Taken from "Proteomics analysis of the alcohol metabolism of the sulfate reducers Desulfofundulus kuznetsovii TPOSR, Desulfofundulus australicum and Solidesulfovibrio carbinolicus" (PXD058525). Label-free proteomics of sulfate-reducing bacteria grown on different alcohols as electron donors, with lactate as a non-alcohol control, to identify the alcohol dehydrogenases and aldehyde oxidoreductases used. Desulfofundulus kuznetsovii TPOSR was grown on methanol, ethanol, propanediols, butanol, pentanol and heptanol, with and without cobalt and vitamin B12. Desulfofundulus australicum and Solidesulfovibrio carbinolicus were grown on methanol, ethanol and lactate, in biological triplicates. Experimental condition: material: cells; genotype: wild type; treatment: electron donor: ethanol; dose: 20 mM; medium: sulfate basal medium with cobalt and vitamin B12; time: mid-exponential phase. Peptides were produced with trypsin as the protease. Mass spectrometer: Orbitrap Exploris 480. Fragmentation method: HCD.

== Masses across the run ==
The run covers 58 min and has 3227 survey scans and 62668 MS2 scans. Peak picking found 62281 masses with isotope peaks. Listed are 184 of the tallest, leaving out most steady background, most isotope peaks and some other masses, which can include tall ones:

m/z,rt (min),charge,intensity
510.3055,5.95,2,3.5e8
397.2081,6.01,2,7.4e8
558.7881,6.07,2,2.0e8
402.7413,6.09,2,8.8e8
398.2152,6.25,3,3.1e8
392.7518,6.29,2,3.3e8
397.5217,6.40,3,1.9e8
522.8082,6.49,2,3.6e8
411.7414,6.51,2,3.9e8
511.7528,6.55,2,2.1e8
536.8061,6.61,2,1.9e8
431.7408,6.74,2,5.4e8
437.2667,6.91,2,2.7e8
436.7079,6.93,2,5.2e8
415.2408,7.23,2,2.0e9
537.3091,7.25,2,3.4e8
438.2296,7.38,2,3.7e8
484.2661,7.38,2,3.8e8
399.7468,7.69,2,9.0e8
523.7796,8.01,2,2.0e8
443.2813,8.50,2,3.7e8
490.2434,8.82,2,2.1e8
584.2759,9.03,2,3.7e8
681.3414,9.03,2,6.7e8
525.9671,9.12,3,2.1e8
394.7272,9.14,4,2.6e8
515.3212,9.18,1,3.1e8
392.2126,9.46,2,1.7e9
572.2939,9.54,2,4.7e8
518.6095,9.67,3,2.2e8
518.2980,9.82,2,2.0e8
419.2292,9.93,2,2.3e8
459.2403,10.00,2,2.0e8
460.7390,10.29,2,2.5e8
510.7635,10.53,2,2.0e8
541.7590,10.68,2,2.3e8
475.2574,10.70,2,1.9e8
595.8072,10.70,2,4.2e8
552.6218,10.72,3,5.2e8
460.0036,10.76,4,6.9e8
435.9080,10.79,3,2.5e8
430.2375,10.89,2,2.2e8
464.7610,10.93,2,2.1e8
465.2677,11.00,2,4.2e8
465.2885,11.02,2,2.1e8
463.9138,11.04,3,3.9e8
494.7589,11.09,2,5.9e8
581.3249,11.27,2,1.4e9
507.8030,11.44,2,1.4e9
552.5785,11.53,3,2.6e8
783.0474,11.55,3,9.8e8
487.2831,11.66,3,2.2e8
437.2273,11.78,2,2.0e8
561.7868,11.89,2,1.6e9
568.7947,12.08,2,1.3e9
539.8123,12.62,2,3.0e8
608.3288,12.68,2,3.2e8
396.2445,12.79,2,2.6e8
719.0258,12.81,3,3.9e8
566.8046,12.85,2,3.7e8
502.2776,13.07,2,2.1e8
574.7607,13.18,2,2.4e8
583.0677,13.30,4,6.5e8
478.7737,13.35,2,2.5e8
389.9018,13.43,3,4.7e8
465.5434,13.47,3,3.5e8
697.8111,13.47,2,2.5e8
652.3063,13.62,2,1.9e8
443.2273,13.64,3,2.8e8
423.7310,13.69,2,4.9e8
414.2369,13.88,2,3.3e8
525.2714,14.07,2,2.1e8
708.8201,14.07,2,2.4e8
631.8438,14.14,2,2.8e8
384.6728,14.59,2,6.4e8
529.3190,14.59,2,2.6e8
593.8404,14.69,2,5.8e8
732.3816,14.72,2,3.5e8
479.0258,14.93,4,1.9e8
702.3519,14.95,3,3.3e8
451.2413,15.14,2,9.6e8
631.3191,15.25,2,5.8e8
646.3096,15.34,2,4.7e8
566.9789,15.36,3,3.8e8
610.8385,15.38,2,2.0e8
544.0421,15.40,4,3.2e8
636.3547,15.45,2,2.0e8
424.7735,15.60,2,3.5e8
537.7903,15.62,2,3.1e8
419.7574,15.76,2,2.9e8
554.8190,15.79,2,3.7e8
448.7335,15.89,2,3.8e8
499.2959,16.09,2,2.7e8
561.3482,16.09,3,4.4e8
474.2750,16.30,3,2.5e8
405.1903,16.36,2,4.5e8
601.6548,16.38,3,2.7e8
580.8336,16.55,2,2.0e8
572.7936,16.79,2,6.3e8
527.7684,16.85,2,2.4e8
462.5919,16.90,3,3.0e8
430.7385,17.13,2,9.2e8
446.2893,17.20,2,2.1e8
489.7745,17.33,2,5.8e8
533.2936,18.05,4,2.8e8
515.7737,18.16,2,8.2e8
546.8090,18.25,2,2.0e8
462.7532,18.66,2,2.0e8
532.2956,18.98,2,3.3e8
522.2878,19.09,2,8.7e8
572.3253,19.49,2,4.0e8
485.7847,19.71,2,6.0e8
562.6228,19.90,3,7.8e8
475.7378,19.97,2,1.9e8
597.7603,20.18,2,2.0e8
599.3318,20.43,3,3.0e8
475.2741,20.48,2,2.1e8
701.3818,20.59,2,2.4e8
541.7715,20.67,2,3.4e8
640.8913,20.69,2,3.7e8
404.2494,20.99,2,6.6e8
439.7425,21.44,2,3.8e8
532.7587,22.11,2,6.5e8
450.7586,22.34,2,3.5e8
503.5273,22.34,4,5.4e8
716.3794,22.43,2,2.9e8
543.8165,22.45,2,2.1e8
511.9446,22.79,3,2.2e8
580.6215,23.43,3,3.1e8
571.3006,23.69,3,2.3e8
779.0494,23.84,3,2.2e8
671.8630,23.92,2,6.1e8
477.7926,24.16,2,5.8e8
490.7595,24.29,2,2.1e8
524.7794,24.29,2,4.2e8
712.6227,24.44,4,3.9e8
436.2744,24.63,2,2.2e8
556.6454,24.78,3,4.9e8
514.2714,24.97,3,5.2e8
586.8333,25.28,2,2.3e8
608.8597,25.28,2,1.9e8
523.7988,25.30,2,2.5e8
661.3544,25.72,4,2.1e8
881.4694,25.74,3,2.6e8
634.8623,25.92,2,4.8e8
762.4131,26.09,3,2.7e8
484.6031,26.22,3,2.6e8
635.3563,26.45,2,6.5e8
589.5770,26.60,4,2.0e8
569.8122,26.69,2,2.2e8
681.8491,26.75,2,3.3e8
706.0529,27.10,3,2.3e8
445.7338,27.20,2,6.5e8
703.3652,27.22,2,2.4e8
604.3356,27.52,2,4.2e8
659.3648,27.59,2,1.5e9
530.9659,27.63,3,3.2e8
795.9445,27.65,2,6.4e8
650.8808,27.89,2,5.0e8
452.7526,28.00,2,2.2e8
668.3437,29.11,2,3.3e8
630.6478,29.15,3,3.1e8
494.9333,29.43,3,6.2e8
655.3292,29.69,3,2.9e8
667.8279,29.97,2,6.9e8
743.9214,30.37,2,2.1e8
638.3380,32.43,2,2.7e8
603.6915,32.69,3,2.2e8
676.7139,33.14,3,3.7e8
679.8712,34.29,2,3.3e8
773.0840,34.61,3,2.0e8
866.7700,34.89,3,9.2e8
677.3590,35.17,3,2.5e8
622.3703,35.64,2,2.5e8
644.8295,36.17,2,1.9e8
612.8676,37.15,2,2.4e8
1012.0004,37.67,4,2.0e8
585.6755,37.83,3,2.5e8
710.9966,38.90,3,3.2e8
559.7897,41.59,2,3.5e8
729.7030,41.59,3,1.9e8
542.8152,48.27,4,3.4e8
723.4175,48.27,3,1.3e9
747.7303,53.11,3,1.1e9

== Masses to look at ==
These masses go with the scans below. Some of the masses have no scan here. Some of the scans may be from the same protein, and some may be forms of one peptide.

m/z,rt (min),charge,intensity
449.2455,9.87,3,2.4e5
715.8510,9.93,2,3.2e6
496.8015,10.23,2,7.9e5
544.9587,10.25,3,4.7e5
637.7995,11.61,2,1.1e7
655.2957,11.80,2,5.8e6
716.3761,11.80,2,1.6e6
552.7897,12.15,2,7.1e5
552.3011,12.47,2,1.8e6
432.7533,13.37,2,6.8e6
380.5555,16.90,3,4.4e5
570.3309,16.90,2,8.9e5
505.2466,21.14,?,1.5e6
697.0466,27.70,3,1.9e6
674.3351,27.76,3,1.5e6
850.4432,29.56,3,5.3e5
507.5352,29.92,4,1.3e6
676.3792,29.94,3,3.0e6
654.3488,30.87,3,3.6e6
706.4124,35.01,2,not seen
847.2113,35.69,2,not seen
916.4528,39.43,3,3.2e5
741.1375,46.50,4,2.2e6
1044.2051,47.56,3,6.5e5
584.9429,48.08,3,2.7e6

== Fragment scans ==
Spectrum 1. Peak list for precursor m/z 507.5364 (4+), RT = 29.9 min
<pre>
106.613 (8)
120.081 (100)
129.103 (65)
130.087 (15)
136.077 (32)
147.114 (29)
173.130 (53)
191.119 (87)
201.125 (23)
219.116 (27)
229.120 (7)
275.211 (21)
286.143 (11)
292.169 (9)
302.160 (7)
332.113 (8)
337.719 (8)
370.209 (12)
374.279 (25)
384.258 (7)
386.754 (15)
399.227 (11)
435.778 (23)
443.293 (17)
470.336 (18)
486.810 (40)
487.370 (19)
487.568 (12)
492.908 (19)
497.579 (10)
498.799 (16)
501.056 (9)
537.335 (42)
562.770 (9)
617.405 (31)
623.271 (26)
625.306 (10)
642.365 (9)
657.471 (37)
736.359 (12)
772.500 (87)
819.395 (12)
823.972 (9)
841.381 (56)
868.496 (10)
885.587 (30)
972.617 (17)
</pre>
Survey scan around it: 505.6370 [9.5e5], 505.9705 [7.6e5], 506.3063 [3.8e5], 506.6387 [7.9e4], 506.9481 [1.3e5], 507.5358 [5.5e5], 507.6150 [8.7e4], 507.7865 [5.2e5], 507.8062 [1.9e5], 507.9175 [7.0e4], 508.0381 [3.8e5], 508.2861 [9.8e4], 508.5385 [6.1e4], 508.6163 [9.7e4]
Assignment: AFYKDTDLTSLDGLIVKK, 0.99
Source protein: ATP-grasp family protein (C3Y92_08250, A0A4V0YQR5, Solidesulfovibrio carbinolicus)
Ion assignments:
* 147.114 = y1
* 275.211 = y2
* 374.279 = y3
* 487.370 = y4
* 657.471 = y6
* 772.500 = y7
* 386.754 = y7^2
* 885.587 = y8
* 443.293 = y8^2
* 972.617 = y9
* 486.810 = y9^2
* 537.335 = y10^2
* 219.116 = b2
* 625.306 = b5
* 841.381 = b7
* 129.103 = y1-H2O
* 130.087 = y1-NH3
* 470.336 = y4-NH3
* 562.770 = b10-H2O^2
* 191.119 = a2
* 173.130 = internal-SL-CO
* 201.125 = internal-SL
* 229.120 = internal-DL
* 286.143 = internal-LDG
* 292.169 = internal-YK
* 332.113 = internal-DTD
* 399.227 = internal-LDGL
* 120.081 = immonium F
* 136.077 = immonium Y

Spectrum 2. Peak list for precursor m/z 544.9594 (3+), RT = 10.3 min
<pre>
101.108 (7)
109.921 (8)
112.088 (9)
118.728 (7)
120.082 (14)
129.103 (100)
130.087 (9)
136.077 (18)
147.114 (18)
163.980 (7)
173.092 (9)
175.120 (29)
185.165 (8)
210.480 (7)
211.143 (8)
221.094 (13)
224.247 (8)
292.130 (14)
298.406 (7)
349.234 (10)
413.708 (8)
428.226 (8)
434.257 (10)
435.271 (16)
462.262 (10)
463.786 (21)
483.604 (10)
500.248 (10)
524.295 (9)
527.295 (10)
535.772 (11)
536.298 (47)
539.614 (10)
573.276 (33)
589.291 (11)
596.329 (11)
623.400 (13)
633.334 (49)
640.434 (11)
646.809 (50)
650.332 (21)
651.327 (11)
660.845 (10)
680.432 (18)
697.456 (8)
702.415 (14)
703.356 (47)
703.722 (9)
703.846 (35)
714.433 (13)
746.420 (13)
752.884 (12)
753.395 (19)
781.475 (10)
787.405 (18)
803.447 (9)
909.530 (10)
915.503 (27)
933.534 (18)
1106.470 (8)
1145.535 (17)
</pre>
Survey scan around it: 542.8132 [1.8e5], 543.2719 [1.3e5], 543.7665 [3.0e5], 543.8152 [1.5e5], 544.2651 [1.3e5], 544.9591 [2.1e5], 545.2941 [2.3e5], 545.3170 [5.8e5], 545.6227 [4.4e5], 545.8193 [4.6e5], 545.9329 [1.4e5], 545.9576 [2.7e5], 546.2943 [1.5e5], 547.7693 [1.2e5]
Assignment: KVIFGAETHTDKMR, 0.99
Source protein: Phenylacetate-coenzyme A ligase (C3Y92_17860, A0A4P6HP09, Solidesulfovibrio carbinolicus)
Ion assignments:
* 175.120 = y1
* 434.257 = y3
* 650.332 = y5
* 1145.535 = y10
* 573.276 = y10^2
* 646.809 = y11^2
* 703.356 = y12^2
* 752.884 = y13^2
* 211.143 = b2-NH3
* 101.108 = a1
* 112.088 = immonium R-NH3
* 120.082 = immonium F

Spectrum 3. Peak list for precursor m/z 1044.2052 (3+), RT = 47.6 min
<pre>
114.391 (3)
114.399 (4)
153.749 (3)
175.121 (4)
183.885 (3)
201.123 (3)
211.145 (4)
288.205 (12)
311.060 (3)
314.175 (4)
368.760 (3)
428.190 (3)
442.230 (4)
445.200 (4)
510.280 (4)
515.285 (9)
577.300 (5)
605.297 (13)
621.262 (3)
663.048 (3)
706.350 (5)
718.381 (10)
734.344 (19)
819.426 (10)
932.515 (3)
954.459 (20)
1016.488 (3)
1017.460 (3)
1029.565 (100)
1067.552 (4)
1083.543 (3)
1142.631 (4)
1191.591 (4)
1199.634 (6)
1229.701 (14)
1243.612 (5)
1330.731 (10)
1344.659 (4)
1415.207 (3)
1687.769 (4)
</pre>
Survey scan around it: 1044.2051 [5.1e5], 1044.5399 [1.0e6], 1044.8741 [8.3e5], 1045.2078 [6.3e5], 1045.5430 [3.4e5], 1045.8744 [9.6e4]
Assignment: LAEAGYEPGQNLTLDDLTSLPLTSVEDLR, 0.99
Source protein: Phenylacetate-coenzyme A ligase (C3Y92_17860, A0A4P6HP09, Solidesulfovibrio carbinolicus)
Ion assignments:
* 175.121 = y1
* 288.205 = y2
* 718.381 = y6
* 819.426 = y7
* 932.515 = y8
* 1029.565 = y9
* 515.285 = y9^2
* 1142.631 = y10
* 1229.701 = y11
* 1330.731 = y12
* 314.175 = b3
* 442.230 = b5
* 605.297 = b6
* 734.344 = b7
* 1016.488 = b10
* 1243.612 = b12
* 1344.659 = b13
* 1687.769 = b16
* 577.300 = a6
* 706.350 = a7
* 201.123 = internal-SL
* 211.145 = internal-LP
* 445.200 = internal-TLDD

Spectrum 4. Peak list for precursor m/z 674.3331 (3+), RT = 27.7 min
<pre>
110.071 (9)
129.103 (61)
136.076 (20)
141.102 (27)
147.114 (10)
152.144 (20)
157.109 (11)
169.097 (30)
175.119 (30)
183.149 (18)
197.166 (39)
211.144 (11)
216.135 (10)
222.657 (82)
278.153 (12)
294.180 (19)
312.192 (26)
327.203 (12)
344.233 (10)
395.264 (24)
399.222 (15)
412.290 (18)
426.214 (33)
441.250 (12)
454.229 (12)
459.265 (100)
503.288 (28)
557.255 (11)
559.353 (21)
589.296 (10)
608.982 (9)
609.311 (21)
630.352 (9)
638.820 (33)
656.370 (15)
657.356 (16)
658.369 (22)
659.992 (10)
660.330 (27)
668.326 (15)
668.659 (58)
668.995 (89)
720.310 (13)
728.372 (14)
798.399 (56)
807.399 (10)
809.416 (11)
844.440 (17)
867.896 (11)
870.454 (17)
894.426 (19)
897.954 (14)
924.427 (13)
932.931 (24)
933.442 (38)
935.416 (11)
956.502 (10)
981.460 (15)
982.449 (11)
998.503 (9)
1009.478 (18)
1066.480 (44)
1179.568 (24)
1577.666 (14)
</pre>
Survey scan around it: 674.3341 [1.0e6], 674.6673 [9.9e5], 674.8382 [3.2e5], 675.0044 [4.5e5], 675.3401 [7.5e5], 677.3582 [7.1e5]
Assignment: RGPDMYTNAQAAWDRLR, 0.90
Source protein: Preprotein translocase subunit Tim44 (C3Y92_13535, A0A4P6I2V8, Solidesulfovibrio carbinolicus)
Ion assignments:
* 175.119 = y1
* 222.657 = y3^2
* 798.399 = y13^2
* 932.931 = y16^2
* 426.214 = b4
* 557.255 = b5
* 720.310 = b6
* 935.416 = b8
* 1577.666 = b14
* 157.109 = y1-H2O
* 728.372 = y5-NH3
* 870.454 = y7-NH3
* 998.503 = y8-NH3
* 924.427 = y16-NH3^2
* 668.326 = precursor-H2O^3
* 668.659 = precursor-NH3^3
* 136.076 = immonium Y
* 668.995 = precursor-NH3^3 iso1

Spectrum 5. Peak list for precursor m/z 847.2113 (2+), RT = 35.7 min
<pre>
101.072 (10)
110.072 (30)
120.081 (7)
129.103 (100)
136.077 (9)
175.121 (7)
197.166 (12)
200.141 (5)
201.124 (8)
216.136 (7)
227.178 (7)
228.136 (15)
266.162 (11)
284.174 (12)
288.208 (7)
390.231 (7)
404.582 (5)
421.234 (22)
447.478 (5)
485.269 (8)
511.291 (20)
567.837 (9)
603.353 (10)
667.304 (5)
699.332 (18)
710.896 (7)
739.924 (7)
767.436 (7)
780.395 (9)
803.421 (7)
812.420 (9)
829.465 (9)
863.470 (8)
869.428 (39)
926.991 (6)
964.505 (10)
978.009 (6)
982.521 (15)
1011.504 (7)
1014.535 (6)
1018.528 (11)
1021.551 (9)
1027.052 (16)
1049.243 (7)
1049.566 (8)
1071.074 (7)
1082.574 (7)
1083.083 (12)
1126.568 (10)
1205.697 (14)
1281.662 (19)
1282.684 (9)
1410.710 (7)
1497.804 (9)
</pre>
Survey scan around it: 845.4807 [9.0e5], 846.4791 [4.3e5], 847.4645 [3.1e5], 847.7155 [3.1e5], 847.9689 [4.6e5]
Assignment: unidentified

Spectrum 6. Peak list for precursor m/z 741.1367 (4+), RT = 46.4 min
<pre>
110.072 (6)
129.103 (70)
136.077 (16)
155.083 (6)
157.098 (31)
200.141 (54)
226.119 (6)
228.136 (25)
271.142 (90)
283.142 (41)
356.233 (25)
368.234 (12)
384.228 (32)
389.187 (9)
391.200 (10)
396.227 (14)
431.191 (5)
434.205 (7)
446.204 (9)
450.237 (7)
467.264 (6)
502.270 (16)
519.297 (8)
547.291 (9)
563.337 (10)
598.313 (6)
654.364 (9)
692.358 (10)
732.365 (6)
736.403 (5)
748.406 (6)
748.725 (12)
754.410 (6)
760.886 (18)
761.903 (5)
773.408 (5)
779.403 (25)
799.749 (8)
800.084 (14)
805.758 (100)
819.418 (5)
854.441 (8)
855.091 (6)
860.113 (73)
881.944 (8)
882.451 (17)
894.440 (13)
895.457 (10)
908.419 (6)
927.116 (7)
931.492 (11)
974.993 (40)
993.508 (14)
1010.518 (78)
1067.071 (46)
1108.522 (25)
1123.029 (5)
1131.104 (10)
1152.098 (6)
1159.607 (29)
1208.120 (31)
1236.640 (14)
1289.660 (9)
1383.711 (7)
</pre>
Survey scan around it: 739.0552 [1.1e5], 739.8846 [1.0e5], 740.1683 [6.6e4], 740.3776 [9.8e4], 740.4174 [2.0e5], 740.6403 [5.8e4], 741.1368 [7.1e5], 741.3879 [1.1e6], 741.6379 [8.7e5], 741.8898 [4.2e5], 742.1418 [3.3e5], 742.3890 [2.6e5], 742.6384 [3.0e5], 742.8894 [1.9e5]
Assignment: GVNIYPGQIASVLEHFKDVDSEFQIR, 0.99
Source protein: Phenylacetate-coenzyme A ligase (C3Y92_17860, A0A4P6HP09, Solidesulfovibrio carbinolicus)
Ion assignments:
* 563.337 = y4
* 779.403 = y6
* 894.440 = y7
* 993.508 = y8
* 1108.522 = y9
* 1236.640 = y10
* 1383.711 = y11
* 692.358 = y11^2
* 760.886 = y12^2
* 881.944 = y14^2
* 931.492 = y15^2
* 974.993 = y16^2
* 1010.518 = y17^2
* 1067.071 = y18^2
* 1131.104 = y19^2
* 754.410 = y19^3
* 1159.607 = y20^2
* 773.408 = y20^3
* 1208.120 = y21^2
* 805.758 = y21^3
* 1289.660 = y22^2
* 860.113 = y22^3
* 157.098 = b2
* 271.142 = b3
* 384.228 = b4
* 547.291 = b5
* 854.441 = b16-H2O^2
* 129.103 = a2
* 356.233 = a4
* 519.297 = a5
* 155.083 = internal-PG
* 200.141 = internal-NI-CO
* 228.136 = internal-NI
* 283.142 = internal-PGQ
* 391.200 = internal-NIY
* 396.227 = internal-PGQI
* 446.204 = internal-YPGQ
* 467.264 = internal-PGQIA
* 110.072 = immonium H
* 136.077 = immonium Y

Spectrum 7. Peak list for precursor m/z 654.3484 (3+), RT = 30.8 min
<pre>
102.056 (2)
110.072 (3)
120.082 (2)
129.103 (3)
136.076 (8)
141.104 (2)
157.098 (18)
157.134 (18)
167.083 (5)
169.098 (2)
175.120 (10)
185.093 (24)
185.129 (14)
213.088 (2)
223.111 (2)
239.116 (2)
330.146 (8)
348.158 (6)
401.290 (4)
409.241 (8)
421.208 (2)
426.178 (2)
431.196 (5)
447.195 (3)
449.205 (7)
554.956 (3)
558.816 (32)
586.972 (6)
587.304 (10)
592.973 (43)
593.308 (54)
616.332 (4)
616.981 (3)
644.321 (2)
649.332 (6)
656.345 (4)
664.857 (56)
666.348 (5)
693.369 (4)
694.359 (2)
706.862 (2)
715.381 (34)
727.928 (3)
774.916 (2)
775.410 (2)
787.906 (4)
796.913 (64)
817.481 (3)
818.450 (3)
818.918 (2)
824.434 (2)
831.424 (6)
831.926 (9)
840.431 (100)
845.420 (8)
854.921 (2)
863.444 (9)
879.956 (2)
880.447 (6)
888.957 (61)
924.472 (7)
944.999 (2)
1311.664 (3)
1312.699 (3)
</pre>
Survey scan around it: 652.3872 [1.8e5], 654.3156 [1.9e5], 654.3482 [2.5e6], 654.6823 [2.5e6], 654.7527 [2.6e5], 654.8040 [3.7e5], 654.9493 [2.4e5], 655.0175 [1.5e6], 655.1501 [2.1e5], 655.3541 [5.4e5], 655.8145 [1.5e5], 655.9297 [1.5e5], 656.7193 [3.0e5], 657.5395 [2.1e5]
Assignment: IAPSYTPDALDRMEILR, 0.99
Source protein: ATP-grasp family protein (C3Y92_08250, A0A4V0YQR5, Solidesulfovibrio carbinolicus)
Ion assignments:
* 175.120 = y1
* 401.290 = y3
* 817.481 = y6
* 409.241 = y6^2
* 558.816 = y9^2
* 616.332 = y10^2
* 664.857 = y11^2
* 715.381 = y12^2
* 796.913 = y13^2
* 840.431 = y14^2
* 888.957 = y15^2
* 592.973 = y15^3
* 924.472 = y16^2
* 185.129 = b2
* 656.345 = y11-NH3^2
* 706.862 = y12-NH3^2
* 787.906 = y13-H2O^2
* 831.424 = y14-H2O^2
* 879.956 = y15-H2O^2
* 880.447 = y15-NH3^2
* 157.134 = a2
* 141.104 = internal-AP-CO
* 157.098 = internal-PS-CO
* 167.083 = internal-PS-H2O
* 169.098 = internal-AP
* 185.093 = internal-PS
* 213.088 = internal-PD
* 330.146 = internal-PSY-H2O
* 348.158 = internal-PSY
* 449.205 = internal-PSYT
* 102.056 = immonium E
* 136.076 = immonium Y
* 593.308 = y15^3 iso1
* 831.926 = y14-H2O^2 iso1

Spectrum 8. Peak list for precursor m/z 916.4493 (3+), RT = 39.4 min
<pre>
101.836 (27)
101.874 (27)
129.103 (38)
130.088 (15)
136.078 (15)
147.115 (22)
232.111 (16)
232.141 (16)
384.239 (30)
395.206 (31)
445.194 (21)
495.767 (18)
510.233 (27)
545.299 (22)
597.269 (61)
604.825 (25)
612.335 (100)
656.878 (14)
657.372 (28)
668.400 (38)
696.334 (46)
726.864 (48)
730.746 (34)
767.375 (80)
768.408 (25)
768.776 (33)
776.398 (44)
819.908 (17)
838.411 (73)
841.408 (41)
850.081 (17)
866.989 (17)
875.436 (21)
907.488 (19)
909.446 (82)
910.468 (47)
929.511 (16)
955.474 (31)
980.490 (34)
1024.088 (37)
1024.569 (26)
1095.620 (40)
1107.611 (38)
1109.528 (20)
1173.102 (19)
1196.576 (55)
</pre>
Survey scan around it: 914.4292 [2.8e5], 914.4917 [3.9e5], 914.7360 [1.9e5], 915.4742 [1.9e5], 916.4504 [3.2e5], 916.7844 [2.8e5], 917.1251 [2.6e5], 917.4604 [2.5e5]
Assignment: RGGIPMPPTTVTEDVSEAAAAVSDYGR, 0.90
Source protein: ATP-grasp family protein (C3Y92_08250, A0A4V0YQR5, Solidesulfovibrio carbinolicus)
Ion assignments:
* 232.141 = y2
* 395.206 = y3
* 510.233 = y4
* 597.269 = y5
* 696.334 = y6
* 767.375 = y7
* 838.411 = y8
* 909.446 = y9
* 980.490 = y10
* 1109.528 = y11
* 1196.576 = y12
* 136.078 = b3^2
* 384.239 = b4
* 612.335 = b6
* 907.488 = b9
* 1107.611 = b11
* 604.825 = b12^2
* 726.864 = b14^2
* 776.398 = b15^2
* 819.908 = b16^2
* 955.474 = b19^2
* 495.767 = b10-H2O^2
* 545.299 = b11-H2O^2
* 875.436 = b17-H2O^2
* 445.194 = internal-VTED

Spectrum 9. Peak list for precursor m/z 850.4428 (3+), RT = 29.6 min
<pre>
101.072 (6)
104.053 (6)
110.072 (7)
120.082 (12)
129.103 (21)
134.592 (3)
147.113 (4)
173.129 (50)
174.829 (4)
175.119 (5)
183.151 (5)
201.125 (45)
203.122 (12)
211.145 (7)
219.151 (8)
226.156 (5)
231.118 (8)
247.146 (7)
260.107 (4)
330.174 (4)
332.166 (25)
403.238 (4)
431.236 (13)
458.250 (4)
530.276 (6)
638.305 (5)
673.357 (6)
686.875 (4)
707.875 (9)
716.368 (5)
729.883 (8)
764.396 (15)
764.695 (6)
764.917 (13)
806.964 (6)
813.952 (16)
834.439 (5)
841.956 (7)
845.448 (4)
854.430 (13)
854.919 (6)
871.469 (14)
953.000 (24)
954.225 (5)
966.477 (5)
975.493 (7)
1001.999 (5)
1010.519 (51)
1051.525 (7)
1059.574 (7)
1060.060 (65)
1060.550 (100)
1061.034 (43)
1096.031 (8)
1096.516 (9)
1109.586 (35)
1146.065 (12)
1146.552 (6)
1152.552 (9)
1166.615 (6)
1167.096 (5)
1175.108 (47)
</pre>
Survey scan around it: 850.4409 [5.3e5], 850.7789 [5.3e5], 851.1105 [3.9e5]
Assignment: TVMVVDYDVLARQPGATENTTLR, 0.99
Source protein: Preprotein translocase subunit Tim44 (C3Y92_13535, A0A4P6I2V8, Solidesulfovibrio carbinolicus)
Ion assignments:
* 175.119 = y1
* 834.439 = y7
* 530.276 = y10^2
* 707.875 = y13^2
* 813.952 = y15^2
* 871.469 = y16^2
* 953.000 = y17^2
* 1010.519 = y18^2
* 1060.060 = y19^2
* 1109.586 = y20^2
* 1175.108 = y21^2
* 201.125 = b2
* 332.166 = b3
* 431.236 = b4
* 716.368 = y6-NH3
* 1001.999 = y18-NH3^2
* 1051.525 = y19-NH3^2
* 673.357 = b12-NH3^2
* 173.129 = a2
* 403.238 = a4
* 203.122 = internal-VM-CO
* 231.118 = internal-VM
* 101.072 = immonium Q
* 104.053 = immonium M

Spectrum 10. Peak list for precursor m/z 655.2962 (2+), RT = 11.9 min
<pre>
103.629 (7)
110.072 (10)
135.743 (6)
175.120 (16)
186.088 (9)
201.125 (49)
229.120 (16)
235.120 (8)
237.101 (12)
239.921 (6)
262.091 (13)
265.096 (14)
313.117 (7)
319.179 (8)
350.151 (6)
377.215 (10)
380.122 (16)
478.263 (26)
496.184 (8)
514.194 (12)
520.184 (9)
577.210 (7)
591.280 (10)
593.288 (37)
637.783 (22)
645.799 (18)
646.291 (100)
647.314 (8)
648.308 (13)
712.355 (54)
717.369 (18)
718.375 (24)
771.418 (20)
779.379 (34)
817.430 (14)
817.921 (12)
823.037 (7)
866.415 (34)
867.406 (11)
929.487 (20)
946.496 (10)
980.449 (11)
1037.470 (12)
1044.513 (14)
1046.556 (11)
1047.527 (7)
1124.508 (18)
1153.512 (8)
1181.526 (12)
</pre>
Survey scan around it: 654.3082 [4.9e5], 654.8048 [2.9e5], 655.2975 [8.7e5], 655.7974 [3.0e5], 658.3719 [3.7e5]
Assignment: QGSGNSWDTTTR, 0.99
Source protein: ATP-grasp family protein (C3Y92_08250, A0A4V0YQR5, Solidesulfovibrio carbinolicus)
Ion assignments:
* 175.120 = y1
* 377.215 = y3
* 478.263 = y4
* 593.288 = y5
* 779.379 = y6
* 866.415 = y7
* 980.449 = y8
* 1037.470 = y9
* 1124.508 = y10
* 1181.526 = y11
* 186.088 = b2
* 313.117 = b4-NH3
* 514.194 = b6-NH3
* 646.291 = precursor-H2O^2

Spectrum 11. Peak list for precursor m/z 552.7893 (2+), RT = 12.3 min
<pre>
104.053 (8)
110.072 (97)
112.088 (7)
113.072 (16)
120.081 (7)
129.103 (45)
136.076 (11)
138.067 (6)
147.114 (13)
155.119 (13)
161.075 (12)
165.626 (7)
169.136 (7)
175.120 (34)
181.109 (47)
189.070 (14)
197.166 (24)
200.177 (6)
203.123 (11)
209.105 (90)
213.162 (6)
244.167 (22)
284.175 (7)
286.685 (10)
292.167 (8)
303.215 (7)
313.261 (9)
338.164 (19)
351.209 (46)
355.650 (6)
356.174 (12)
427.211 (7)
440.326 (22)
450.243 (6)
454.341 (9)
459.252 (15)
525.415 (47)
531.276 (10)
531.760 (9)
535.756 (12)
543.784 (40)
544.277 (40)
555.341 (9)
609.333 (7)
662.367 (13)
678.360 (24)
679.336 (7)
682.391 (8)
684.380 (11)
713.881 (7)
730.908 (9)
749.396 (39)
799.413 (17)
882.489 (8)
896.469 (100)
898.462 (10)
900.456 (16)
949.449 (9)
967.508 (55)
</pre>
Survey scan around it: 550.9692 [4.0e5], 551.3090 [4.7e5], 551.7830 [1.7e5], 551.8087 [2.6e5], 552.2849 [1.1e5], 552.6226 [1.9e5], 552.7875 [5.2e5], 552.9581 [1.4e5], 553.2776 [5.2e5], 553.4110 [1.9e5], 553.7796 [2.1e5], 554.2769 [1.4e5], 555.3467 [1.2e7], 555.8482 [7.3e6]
Assignment: HAFAGSPVYR, 0.99
Source protein: Phenylacetate-coenzyme A ligase (C3Y92_17860, A0A4P6HP09, Solidesulfovibrio carbinolicus)
Ion assignments:
* 175.120 = y1
* 678.360 = y6
* 749.396 = y7
* 896.469 = y8
* 967.508 = y9
* 209.105 = b2
* 356.174 = b3
* 427.211 = b4
* 338.164 = b3-H2O
* 181.109 = a2
* 543.784 = precursor-H2O^2
* 544.277 = precursor-NH3^2
* 110.072 = immonium H
* 112.088 = immonium R-NH3
* 120.081 = immonium F
* 136.076 = immonium Y

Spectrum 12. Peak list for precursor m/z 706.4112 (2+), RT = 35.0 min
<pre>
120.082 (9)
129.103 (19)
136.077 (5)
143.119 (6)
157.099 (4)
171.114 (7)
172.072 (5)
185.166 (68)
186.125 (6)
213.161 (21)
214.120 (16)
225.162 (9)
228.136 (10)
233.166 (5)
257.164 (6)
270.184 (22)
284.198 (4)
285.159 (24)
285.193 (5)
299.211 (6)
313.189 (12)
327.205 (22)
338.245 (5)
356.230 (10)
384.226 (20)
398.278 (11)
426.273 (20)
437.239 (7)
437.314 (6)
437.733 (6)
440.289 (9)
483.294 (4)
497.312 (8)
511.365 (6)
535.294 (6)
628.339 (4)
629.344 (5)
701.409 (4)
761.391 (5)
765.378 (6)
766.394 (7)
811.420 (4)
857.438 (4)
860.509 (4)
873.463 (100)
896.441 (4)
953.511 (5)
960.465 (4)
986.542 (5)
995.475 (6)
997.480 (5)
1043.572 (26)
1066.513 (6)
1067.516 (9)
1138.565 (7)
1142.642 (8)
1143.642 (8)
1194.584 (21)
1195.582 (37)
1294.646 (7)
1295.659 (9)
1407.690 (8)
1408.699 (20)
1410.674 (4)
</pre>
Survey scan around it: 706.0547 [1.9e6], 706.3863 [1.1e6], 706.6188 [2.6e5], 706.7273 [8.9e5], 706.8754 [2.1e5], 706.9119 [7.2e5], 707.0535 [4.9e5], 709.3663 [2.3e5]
Assignment: IGVVGIPGGWSTLR, 0.90
Source protein: ATP-grasp family protein (C3Y92_08250, A0A4V0YQR5, Solidesulfovibrio carbinolicus)
Ion assignments:
* 873.463 = y8
* 437.239 = y8^2
* 986.542 = y9
* 1043.572 = y10
* 1142.642 = y11
* 171.114 = b2
* 270.184 = b3
* 426.273 = b5
* 143.119 = a2
* 398.278 = a5
* 313.189 = internal-GVVG
* 1143.642 = y11 iso1
Probably co-isolated: IVGGVAVINVGAATETEMKEK/3 at m/z 706.05, with b2 213.161, b4 327.205, b6 497.312, y4 535.294, y8 995.475, y9 1066.513, y11 1194.584, y13 1407.690

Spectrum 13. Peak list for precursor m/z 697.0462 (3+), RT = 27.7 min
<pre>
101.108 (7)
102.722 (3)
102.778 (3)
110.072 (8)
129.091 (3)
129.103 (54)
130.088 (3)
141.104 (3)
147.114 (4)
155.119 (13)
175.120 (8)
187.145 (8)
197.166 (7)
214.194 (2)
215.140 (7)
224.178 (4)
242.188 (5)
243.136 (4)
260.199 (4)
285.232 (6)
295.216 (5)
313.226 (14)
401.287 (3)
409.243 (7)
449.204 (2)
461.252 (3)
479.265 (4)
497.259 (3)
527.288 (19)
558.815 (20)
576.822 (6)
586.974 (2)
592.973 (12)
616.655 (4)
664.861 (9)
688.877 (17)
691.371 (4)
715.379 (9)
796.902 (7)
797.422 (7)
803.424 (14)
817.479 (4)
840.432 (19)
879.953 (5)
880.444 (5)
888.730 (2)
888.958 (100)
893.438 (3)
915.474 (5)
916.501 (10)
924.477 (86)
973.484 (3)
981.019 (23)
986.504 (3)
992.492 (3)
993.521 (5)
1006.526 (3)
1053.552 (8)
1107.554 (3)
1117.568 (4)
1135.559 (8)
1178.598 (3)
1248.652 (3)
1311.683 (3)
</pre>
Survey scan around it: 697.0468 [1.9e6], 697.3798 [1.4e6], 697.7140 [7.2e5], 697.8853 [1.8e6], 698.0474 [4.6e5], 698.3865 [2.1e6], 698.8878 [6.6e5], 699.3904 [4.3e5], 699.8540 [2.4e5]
Relative to scan 7, this peptide measures about 128.09 Da heavier. Recurring here: scan 7's y6^2, y9^2, y11^2, y12^2, y14^2, y15^2, y15^3 and y16^2. Shifted by that mass: that scan's b2 to 313.226 (b3 here).
Assignment: KIAPSYTPDALDRMEILR, 0.99
Source protein: ATP-grasp family protein (C3Y92_08250, A0A4V0YQR5, Solidesulfovibrio carbinolicus)
Ion assignments:
* 175.120 = y1
* 401.287 = y3
* 817.479 = y6
* 409.243 = y6^2
* 558.815 = y9^2
* 664.861 = y11^2
* 715.379 = y12^2
* 840.432 = y14^2
* 888.958 = y15^2
* 592.973 = y15^3
* 924.477 = y16^2
* 616.655 = y16^3
* 981.019 = y17^2
* 242.188 = b2
* 313.226 = b3
* 915.474 = y7-NH3
* 1311.683 = y11-NH3
* 879.953 = y15-H2O^2
* 880.444 = y15-NH3^2
* 224.178 = b2-H2O
* 295.216 = b3-H2O
* 101.108 = a1
* 214.194 = a2
* 285.232 = a3
* 691.371 = precursor-NH3^3
* 449.204 = internal-PSYT
Probably co-isolated: ELVHLGDELELK/2 at m/z 697.88, with y1 147.114, b2 243.136, y2 260.199, b4 479.265, y7 803.424, b8 893.438, y8 916.501, b9 1006.526, b11 1248.652

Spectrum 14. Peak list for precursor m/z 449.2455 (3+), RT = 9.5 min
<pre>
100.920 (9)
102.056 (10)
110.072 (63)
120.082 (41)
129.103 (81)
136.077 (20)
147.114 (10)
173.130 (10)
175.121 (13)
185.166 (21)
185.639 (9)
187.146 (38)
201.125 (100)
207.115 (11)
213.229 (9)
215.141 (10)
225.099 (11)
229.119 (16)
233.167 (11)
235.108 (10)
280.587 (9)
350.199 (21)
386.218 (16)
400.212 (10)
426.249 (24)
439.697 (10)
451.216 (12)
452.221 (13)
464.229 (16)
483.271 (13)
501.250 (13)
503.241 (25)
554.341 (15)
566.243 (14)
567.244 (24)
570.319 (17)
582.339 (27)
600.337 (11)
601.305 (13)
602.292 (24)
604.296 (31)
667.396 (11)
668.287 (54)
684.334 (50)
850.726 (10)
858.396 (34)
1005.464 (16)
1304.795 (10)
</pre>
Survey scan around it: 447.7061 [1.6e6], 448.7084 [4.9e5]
Relative to scan 2, the neutral mass is about 287.14 Da lighter. Moved by the same mass, divided by the ion's charge: scan 2's y3 to 147.114 (y1 here), y10 to 858.396 (y8 here), y11^2 to 503.241 (y9^2 here).
Assignment: KVIFGAETHTDK, 0.55
Source protein: Phenylacetate-coenzyme A ligase (C3Y92_17860, A0A4P6HP09, Solidesulfovibrio carbinolicus), if the peptide is right
Ion assignments:
* 147.114 = y1
* 601.305 = y5
* 858.396 = y8
* 1005.464 = y9
* 503.241 = y9^2
* 129.103 = y1-H2O
* 483.271 = b9-H2O^2
* 102.056 = immonium E
* 110.072 = immonium H
* 120.082 = immonium F

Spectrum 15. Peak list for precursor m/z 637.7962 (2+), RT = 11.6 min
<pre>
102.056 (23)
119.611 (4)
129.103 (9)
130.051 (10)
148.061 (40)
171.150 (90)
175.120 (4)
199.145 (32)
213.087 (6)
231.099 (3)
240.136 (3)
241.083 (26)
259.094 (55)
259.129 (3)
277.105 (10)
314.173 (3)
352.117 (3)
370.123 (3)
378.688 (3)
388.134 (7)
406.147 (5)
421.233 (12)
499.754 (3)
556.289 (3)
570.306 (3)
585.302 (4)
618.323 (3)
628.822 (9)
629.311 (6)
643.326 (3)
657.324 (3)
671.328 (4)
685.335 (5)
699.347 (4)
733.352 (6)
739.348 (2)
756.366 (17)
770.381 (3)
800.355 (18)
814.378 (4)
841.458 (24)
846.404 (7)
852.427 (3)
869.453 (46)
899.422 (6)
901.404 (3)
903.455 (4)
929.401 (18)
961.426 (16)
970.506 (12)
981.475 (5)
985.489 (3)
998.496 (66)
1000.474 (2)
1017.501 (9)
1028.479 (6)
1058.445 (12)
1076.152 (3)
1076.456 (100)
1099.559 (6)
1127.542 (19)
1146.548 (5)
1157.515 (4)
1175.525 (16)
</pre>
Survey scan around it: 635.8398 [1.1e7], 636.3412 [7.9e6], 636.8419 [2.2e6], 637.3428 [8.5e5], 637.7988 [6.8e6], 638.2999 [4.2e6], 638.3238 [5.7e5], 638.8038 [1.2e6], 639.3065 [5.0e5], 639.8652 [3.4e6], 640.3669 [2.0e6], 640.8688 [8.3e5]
Assignment: VVDDRNGIEEE, 0.90
Source protein: Phenylacetate-coenzyme A ligase (C3Y92_17860, A0A4P6HP09, Solidesulfovibrio carbinolicus)
Ion assignments:
* 148.061 = y1
* 277.105 = y2
* 406.147 = y3
* 846.404 = y7
* 961.426 = y8
* 1076.456 = y9
* 1175.525 = y10
* 199.145 = b2
* 314.173 = b3
* 585.302 = b5
* 699.347 = b6
* 756.366 = b7
* 378.688 = b7^2
* 869.453 = b8
* 998.496 = b9
* 499.754 = b9^2
* 1127.542 = b10
* 130.051 = y1-H2O
* 259.094 = y2-H2O
* 388.134 = y3-H2O
* 1058.445 = y9-H2O
* 1157.515 = y10-H2O
* 739.348 = b7-NH3
* 852.427 = b8-NH3
* 981.475 = b9-NH3
* 171.150 = a2
* 841.458 = a8
* 970.506 = a9
* 102.056 = immonium E
Probably co-isolated: KENGIDLSQDR/2 at m/z 637.82, with y1 175.120, y5 618.323, b6 657.324, y6 733.352, y8 903.455, y9 1017.501, y10 1146.548

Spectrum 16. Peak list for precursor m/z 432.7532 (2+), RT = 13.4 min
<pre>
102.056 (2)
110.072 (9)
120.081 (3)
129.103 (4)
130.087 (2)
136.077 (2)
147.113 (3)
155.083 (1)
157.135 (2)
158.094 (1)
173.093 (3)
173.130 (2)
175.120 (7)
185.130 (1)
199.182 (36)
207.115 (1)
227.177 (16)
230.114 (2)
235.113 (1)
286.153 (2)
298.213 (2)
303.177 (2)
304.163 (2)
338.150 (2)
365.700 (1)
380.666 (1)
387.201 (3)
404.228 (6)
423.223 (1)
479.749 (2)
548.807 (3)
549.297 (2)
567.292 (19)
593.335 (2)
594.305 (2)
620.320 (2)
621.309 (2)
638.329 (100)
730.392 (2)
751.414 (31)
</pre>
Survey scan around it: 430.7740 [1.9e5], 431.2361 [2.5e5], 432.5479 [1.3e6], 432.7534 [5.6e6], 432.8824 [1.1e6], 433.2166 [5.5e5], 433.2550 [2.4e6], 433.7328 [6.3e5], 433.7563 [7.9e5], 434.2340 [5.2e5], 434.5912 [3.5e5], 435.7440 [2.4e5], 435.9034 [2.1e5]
Assignment: ILAYTQR, 0.99
Source protein: Phenylacetate-coenzyme A ligase (C3Y92_17860, A0A4P6HP09, Solidesulfovibrio carbinolicus)
Ion assignments:
* 175.120 = y1
* 303.177 = y2
* 404.228 = y3
* 567.292 = y4
* 638.329 = y5
* 751.414 = y6
* 227.177 = b2
* 298.213 = b3
* 158.094 = y1-NH3
* 286.153 = y2-NH3
* 387.201 = y3-NH3
* 620.320 = y5-H2O
* 621.309 = y5-NH3
* 199.182 = a2
* 157.135 = internal-LA-CO
* 185.130 = internal-LA
* 230.114 = internal-TQ
* 136.077 = immonium Y

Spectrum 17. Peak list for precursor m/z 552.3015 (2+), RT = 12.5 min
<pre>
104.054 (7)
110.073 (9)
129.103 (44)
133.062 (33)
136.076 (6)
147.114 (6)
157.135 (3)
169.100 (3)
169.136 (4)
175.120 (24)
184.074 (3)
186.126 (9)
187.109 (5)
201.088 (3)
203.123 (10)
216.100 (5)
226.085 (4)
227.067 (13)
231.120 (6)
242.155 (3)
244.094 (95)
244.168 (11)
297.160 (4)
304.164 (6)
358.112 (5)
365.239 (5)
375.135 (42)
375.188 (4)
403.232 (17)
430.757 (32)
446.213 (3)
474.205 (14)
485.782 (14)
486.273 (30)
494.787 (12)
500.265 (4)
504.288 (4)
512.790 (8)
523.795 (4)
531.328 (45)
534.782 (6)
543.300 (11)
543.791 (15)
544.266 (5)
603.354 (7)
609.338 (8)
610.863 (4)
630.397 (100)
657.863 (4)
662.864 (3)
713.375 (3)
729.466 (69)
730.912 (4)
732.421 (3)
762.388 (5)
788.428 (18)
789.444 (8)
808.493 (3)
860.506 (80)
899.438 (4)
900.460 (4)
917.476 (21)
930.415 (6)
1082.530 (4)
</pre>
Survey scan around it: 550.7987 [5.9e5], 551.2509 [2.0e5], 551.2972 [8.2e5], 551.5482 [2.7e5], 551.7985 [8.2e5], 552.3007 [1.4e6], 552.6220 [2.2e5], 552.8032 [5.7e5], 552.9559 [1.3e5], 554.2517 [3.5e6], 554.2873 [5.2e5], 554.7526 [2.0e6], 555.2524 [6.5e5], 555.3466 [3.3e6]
Assignment: DQMVVKVER, 0.99
Source protein: Phenylacetate-coenzyme A ligase (C3Y92_17860, A0A4P6HP09, Solidesulfovibrio carbinolicus)
Ion assignments:
* 175.120 = y1
* 304.164 = y2
* 403.232 = y3
* 531.328 = y4
* 630.397 = y5
* 729.466 = y6
* 365.239 = y6^2
* 860.506 = y7
* 430.757 = y7^2
* 494.787 = y8^2
* 244.094 = b2
* 375.135 = b3
* 474.205 = b4
* 485.782 = y8-H2O^2
* 486.273 = y8-NH3^2
* 226.085 = b2-H2O
* 227.067 = b2-NH3
* 358.112 = b3-NH3
* 216.100 = a2
* 446.213 = a4
* 543.300 = precursor-H2O^2
* 543.791 = precursor-NH3^2
* 203.123 = internal-MV-CO
* 231.120 = internal-MV
* 104.054 = immonium M

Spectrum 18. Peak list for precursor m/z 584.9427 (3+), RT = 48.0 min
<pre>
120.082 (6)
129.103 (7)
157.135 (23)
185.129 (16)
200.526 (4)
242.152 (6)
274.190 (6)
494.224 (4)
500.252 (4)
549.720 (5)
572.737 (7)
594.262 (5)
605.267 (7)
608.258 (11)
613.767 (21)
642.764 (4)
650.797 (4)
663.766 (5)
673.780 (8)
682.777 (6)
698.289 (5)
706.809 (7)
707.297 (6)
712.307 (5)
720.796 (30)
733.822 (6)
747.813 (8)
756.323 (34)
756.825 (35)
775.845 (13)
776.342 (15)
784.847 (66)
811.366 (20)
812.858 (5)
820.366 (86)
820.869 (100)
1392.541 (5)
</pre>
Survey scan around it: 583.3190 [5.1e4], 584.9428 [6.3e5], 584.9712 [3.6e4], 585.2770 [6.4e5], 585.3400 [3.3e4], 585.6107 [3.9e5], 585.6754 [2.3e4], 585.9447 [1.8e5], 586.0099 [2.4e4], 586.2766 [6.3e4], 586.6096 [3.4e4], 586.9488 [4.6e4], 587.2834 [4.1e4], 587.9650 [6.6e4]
Assignment: no confident match

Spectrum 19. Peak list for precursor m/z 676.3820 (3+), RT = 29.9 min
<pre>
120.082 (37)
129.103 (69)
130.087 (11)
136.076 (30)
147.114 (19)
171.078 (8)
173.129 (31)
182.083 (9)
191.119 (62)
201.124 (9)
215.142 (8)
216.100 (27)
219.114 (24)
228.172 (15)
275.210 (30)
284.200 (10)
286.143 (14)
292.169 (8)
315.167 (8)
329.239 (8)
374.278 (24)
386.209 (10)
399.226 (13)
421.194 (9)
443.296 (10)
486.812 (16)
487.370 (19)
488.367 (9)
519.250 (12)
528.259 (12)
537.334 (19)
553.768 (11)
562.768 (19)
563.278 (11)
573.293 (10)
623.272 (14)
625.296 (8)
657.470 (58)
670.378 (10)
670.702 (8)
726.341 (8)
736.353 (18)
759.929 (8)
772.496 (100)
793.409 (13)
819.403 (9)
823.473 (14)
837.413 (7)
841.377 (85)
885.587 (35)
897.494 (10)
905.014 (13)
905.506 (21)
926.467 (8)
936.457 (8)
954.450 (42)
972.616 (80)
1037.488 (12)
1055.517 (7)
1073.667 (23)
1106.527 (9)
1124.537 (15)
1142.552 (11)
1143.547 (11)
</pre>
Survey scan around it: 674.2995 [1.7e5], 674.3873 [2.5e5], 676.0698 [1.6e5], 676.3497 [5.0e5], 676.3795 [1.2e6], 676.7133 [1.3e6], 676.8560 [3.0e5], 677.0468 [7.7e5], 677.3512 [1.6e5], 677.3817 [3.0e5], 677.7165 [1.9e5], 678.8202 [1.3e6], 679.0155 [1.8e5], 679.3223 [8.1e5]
The same neutral mass as scan 1, in a different charge state and at about the same time. The peaks in common include scan 1's y4, y6, y7, y8, y8^2, y9, y9^2 and y10^2.
Assignment: AFYKDTDLTSLDGLIVKK, 0.90
Source protein: ATP-grasp family protein (C3Y92_08250, A0A4V0YQR5, Solidesulfovibrio carbinolicus)
Ion assignments:
* 147.114 = y1
* 275.210 = y2
* 374.278 = y3
* 487.370 = y4
* 657.470 = y6
* 329.239 = y6^2
* 772.496 = y7
* 885.587 = y8
* 443.296 = y8^2
* 972.616 = y9
* 486.812 = y9^2
* 1073.667 = y10
* 537.334 = y10^2
* 823.473 = y15^2
* 905.014 = y16^2
* 219.114 = b2
* 625.296 = b5
* 726.341 = b6
* 841.377 = b7
* 421.194 = b7^2
* 954.450 = b8
* 1055.517 = b9
* 528.259 = b9^2
* 1142.552 = b10
* 129.103 = y1-H2O
* 130.087 = y1-NH3
* 936.457 = b8-H2O
* 1037.488 = b9-H2O
* 519.250 = b9-H2O^2
* 1124.537 = b10-H2O
* 562.768 = b10-H2O^2
* 191.119 = a2
* 926.467 = a8
* 670.378 = precursor-H2O^3
* 670.702 = precursor-NH3^3
* 173.129 = internal-SL-CO
* 201.124 = internal-SL
* 215.142 = internal-LT
* 228.172 = internal-VK
* 284.200 = internal-GLI
* 286.143 = internal-LDG
* 292.169 = internal-YK
* 399.226 = internal-LDGL
* 120.082 = immonium F
* 136.076 = immonium Y
* 1143.547 = b10 iso1

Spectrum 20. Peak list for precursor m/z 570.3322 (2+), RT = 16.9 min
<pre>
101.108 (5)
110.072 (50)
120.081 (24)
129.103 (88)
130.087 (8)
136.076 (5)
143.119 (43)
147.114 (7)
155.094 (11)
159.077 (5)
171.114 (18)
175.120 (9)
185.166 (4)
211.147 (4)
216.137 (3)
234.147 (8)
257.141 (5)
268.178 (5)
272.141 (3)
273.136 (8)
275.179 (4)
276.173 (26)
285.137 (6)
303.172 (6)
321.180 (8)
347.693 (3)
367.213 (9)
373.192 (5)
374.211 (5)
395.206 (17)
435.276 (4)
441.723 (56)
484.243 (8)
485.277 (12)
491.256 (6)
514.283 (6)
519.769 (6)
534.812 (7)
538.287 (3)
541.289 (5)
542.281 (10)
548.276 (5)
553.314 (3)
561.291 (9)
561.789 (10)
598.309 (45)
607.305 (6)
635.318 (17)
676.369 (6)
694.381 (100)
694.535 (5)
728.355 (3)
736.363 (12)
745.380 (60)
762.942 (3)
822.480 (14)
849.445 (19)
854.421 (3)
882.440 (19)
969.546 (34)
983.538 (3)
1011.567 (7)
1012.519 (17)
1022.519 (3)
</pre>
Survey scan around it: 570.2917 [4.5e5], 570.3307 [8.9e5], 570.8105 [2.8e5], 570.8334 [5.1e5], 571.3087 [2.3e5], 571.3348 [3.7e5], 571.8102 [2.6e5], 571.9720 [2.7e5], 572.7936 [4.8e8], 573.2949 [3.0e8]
Assignment: AVFKPLYSSK, 0.99
Source protein: ATP-grasp family protein (C3Y92_08250, A0A4V0YQR5, Solidesulfovibrio carbinolicus)
Ion assignments:
* 147.114 = y1
* 234.147 = y2
* 321.180 = y3
* 484.243 = y4
* 694.381 = y6
* 347.693 = y6^2
* 822.480 = y7
* 969.546 = y8
* 485.277 = y8^2
* 534.812 = y9^2
* 171.114 = b2
* 129.103 = y1-H2O
* 130.087 = y1-NH3
* 216.137 = y2-H2O
* 303.172 = y3-H2O
* 676.369 = y6-H2O
* 143.119 = a2
* 374.211 = internal-PLY
* 548.276 = internal-PLYSS
* 101.108 = immonium K
* 120.081 = immonium F
* 136.076 = immonium Y

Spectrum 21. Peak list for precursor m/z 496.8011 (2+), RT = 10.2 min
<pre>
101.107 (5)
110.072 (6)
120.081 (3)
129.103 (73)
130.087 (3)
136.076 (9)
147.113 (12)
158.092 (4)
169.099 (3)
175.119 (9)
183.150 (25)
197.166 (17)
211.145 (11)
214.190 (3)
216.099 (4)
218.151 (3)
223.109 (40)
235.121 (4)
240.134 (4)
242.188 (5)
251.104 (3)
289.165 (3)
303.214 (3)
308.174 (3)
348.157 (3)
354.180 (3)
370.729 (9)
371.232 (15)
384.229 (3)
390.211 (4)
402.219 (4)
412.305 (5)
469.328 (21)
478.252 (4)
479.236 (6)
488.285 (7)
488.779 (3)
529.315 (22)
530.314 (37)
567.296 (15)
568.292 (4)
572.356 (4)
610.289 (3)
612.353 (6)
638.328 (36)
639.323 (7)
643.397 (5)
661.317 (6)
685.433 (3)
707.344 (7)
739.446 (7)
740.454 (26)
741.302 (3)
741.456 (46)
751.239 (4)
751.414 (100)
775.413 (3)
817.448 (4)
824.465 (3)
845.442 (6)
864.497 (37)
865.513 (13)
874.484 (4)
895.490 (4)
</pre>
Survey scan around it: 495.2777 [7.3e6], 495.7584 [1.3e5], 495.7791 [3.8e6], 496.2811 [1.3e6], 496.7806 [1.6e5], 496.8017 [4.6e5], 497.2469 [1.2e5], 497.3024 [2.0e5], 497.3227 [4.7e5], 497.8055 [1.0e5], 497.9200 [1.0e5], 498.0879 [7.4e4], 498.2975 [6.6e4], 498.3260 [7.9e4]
Relative to scan 16, the neutral mass is about 128.10 Da heavier. The peaks in common include scan 16's y1, y4, y5 and y6.
Assignment: KILAYTQR, 0.98
Source protein: Phenylacetate-coenzyme A ligase (C3Y92_17860, A0A4P6HP09, Solidesulfovibrio carbinolicus)
Ion assignments:
* 175.119 = y1
* 567.296 = y4
* 638.328 = y5
* 751.414 = y6
* 864.497 = y7
* 242.188 = b2
* 158.092 = y1-NH3
* 101.107 = a1
* 214.190 = a2
* 488.285 = precursor-NH3^2
* 136.076 = immonium Y

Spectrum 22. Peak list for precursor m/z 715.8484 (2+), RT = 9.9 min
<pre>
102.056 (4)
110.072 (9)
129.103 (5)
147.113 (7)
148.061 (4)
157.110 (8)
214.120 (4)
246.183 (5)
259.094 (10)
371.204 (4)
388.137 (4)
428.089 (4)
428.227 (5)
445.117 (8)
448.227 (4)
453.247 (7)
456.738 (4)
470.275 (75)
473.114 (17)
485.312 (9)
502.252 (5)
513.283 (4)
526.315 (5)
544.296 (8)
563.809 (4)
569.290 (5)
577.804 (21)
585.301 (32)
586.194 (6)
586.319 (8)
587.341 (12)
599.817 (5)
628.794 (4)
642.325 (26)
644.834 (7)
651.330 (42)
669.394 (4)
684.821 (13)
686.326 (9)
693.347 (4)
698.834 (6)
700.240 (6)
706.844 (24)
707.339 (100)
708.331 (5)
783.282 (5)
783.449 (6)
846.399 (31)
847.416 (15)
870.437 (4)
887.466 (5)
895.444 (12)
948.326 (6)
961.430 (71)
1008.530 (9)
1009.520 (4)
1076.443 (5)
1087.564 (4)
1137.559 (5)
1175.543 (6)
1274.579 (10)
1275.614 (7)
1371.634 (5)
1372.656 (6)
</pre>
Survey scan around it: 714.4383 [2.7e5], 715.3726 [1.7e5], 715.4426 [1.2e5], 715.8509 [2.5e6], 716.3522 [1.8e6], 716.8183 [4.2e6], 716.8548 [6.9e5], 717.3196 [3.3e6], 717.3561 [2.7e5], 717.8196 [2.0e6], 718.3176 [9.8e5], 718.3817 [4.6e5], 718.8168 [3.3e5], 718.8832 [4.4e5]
Against scan 15, this peptide measures about 156.10 Da heavier. The peaks in common include that scan's y1, y7, y8 and y9. Shifted by that mass, divided by the ion's charge: scan 15's b3 to 470.275 (b4 here), b7^2 to 456.738 (b8^2 here), b9^2 to 577.804 (b10^2 here).
Assignment: RVVDDRNGIEEE, 0.99
Source protein: Phenylacetate-coenzyme A ligase (C3Y92_17860, A0A4P6HP09, Solidesulfovibrio carbinolicus)
Ion assignments:
* 148.061 = y1
* 846.399 = y7
* 961.430 = y8
* 1076.443 = y9
* 1274.579 = y11
* 470.275 = b4
* 585.301 = b5
* 371.204 = b6^2
* 428.227 = b7^2
* 456.738 = b8^2
* 513.283 = b9^2
* 577.804 = b10^2
* 642.325 = b11^2
* 259.094 = y2-H2O
* 388.137 = y3-H2O
* 628.794 = y11-H2O^2
* 453.247 = b4-NH3
* 895.444 = b8-NH3
* 448.227 = b8-NH3^2
* 1008.530 = b9-NH3
* 1137.559 = b10-NH3
* 569.290 = b10-NH3^2
* 706.844 = precursor-H2O^2
* 707.339 = precursor-NH3^2
* 102.056 = immonium E

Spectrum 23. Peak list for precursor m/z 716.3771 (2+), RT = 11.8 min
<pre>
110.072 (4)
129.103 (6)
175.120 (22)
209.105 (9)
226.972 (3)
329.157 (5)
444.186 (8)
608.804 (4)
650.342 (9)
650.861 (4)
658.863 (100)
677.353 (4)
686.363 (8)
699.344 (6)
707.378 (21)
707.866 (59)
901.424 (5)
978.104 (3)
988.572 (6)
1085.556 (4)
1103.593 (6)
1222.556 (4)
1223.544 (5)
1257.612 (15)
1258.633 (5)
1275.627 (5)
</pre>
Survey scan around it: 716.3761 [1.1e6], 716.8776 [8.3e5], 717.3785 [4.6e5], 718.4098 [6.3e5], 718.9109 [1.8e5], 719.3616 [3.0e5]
Assignment: DGRDQMVVKVER, 0.90
Source protein: Phenylacetate-coenzyme A ligase (C3Y92_17860, A0A4P6HP09, Solidesulfovibrio carbinolicus)
Ion assignments:
* 175.120 = y1
* 988.572 = y8
* 1103.593 = y9
* 658.863 = y11^2
* 329.157 = b3
* 444.186 = b4
* 901.424 = b8
* 650.342 = y11-NH3^2
* 707.866 = precursor-NH3^2

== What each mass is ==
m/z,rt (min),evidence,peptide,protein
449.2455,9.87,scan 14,KVIFGAETHTDK (uncertain),"Phenylacetate-coenzyme A ligase (A0A4P6HP09), if the peptide is right"
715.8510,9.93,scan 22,RVVDDRNGIEEE,Phenylacetate-coenzyme A ligase (A0A4P6HP09)
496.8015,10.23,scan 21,KILAYTQR,Phenylacetate-coenzyme A ligase (A0A4P6HP09)
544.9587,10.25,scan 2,KVIFGAETHTDKMR,Phenylacetate-coenzyme A ligase (A0A4P6HP09)
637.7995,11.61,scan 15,VVDDRNGIEEE,Phenylacetate-coenzyme A ligase (A0A4P6HP09)
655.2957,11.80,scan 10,QGSGNSWDTTTR,ATP-grasp family protein (A0A4V0YQR5)
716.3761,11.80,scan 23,DGRDQMVVKVER,Phenylacetate-coenzyme A ligase (A0A4P6HP09)
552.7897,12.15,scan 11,HAFAGSPVYR,Phenylacetate-coenzyme A ligase (A0A4P6HP09)
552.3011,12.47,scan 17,DQMVVKVER,Phenylacetate-coenzyme A ligase (A0A4P6HP09)
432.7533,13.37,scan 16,ILAYTQR,Phenylacetate-coenzyme A ligase (A0A4P6HP09)
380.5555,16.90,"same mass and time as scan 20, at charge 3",AVFKPLYSSK,ATP-grasp family protein (A0A4V0YQR5)
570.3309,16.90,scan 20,AVFKPLYSSK,ATP-grasp family protein (A0A4V0YQR5)
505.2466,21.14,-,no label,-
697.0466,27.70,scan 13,KIAPSYTPDALDRMEILR,ATP-grasp family protein (A0A4V0YQR5)
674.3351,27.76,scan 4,RGPDMYTNAQAAWDRLR,Preprotein translocase subunit Tim44 (A0A4P6I2V8)
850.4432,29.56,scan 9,TVMVVDYDVLARQPGATENTTLR,Preprotein translocase subunit Tim44 (A0A4P6I2V8)
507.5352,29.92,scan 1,AFYKDTDLTSLDGLIVKK,ATP-grasp family protein (A0A4V0YQR5)
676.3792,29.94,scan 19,AFYKDTDLTSLDGLIVKK,ATP-grasp family protein (A0A4V0YQR5)
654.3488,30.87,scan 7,IAPSYTPDALDRMEILR,ATP-grasp family protein (A0A4V0YQR5)
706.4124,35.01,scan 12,IGVVGIPGGWSTLR,ATP-grasp family protein (A0A4V0YQR5)
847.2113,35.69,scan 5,no label,-
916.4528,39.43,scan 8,RGGIPMPPTTVTEDVSEAAAAVSDYGR,ATP-grasp family protein (A0A4V0YQR5)
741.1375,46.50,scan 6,GVNIYPGQIASVLEHFKDVDSEFQIR,Phenylacetate-coenzyme A ligase (A0A4P6HP09)
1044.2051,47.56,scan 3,LAEAGYEPGQNLTLDDLTSLPLTSVEDLR,Phenylacetate-coenzyme A ligase (A0A4P6HP09)
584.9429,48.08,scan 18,no label,-

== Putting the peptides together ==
- Scans 1, 7, 8, 10, 12, 13, 19 and 20: 7 peptides of ATP-grasp family protein (C3Y92_08250, A0A4V0YQR5, Solidesulfovibrio carbinolicus). These scans cover residues 4-17, 46-80, 111-147 and 206-217 of its 294 residues.
- Scans 2, 3, 6, 11, 15, 16, 17, 21, 22 and 23: 10 peptides of Phenylacetate-coenzyme A ligase (C3Y92_17860, A0A4P6HP09, Solidesulfovibrio carbinolicus). These scans cover residues 29-38, 41-69, 98-105, 205-218, 334-359, 364-375 and 422-433 of its 433 residues. Scan 14 may belong here too.
- Scans 4 and 9: 2 peptides of Preprotein translocase subunit Tim44 (C3Y92_13535, A0A4P6I2V8, Solidesulfovibrio carbinolicus). These scans cover residues 94-110 and 207-229 of its 253 residues.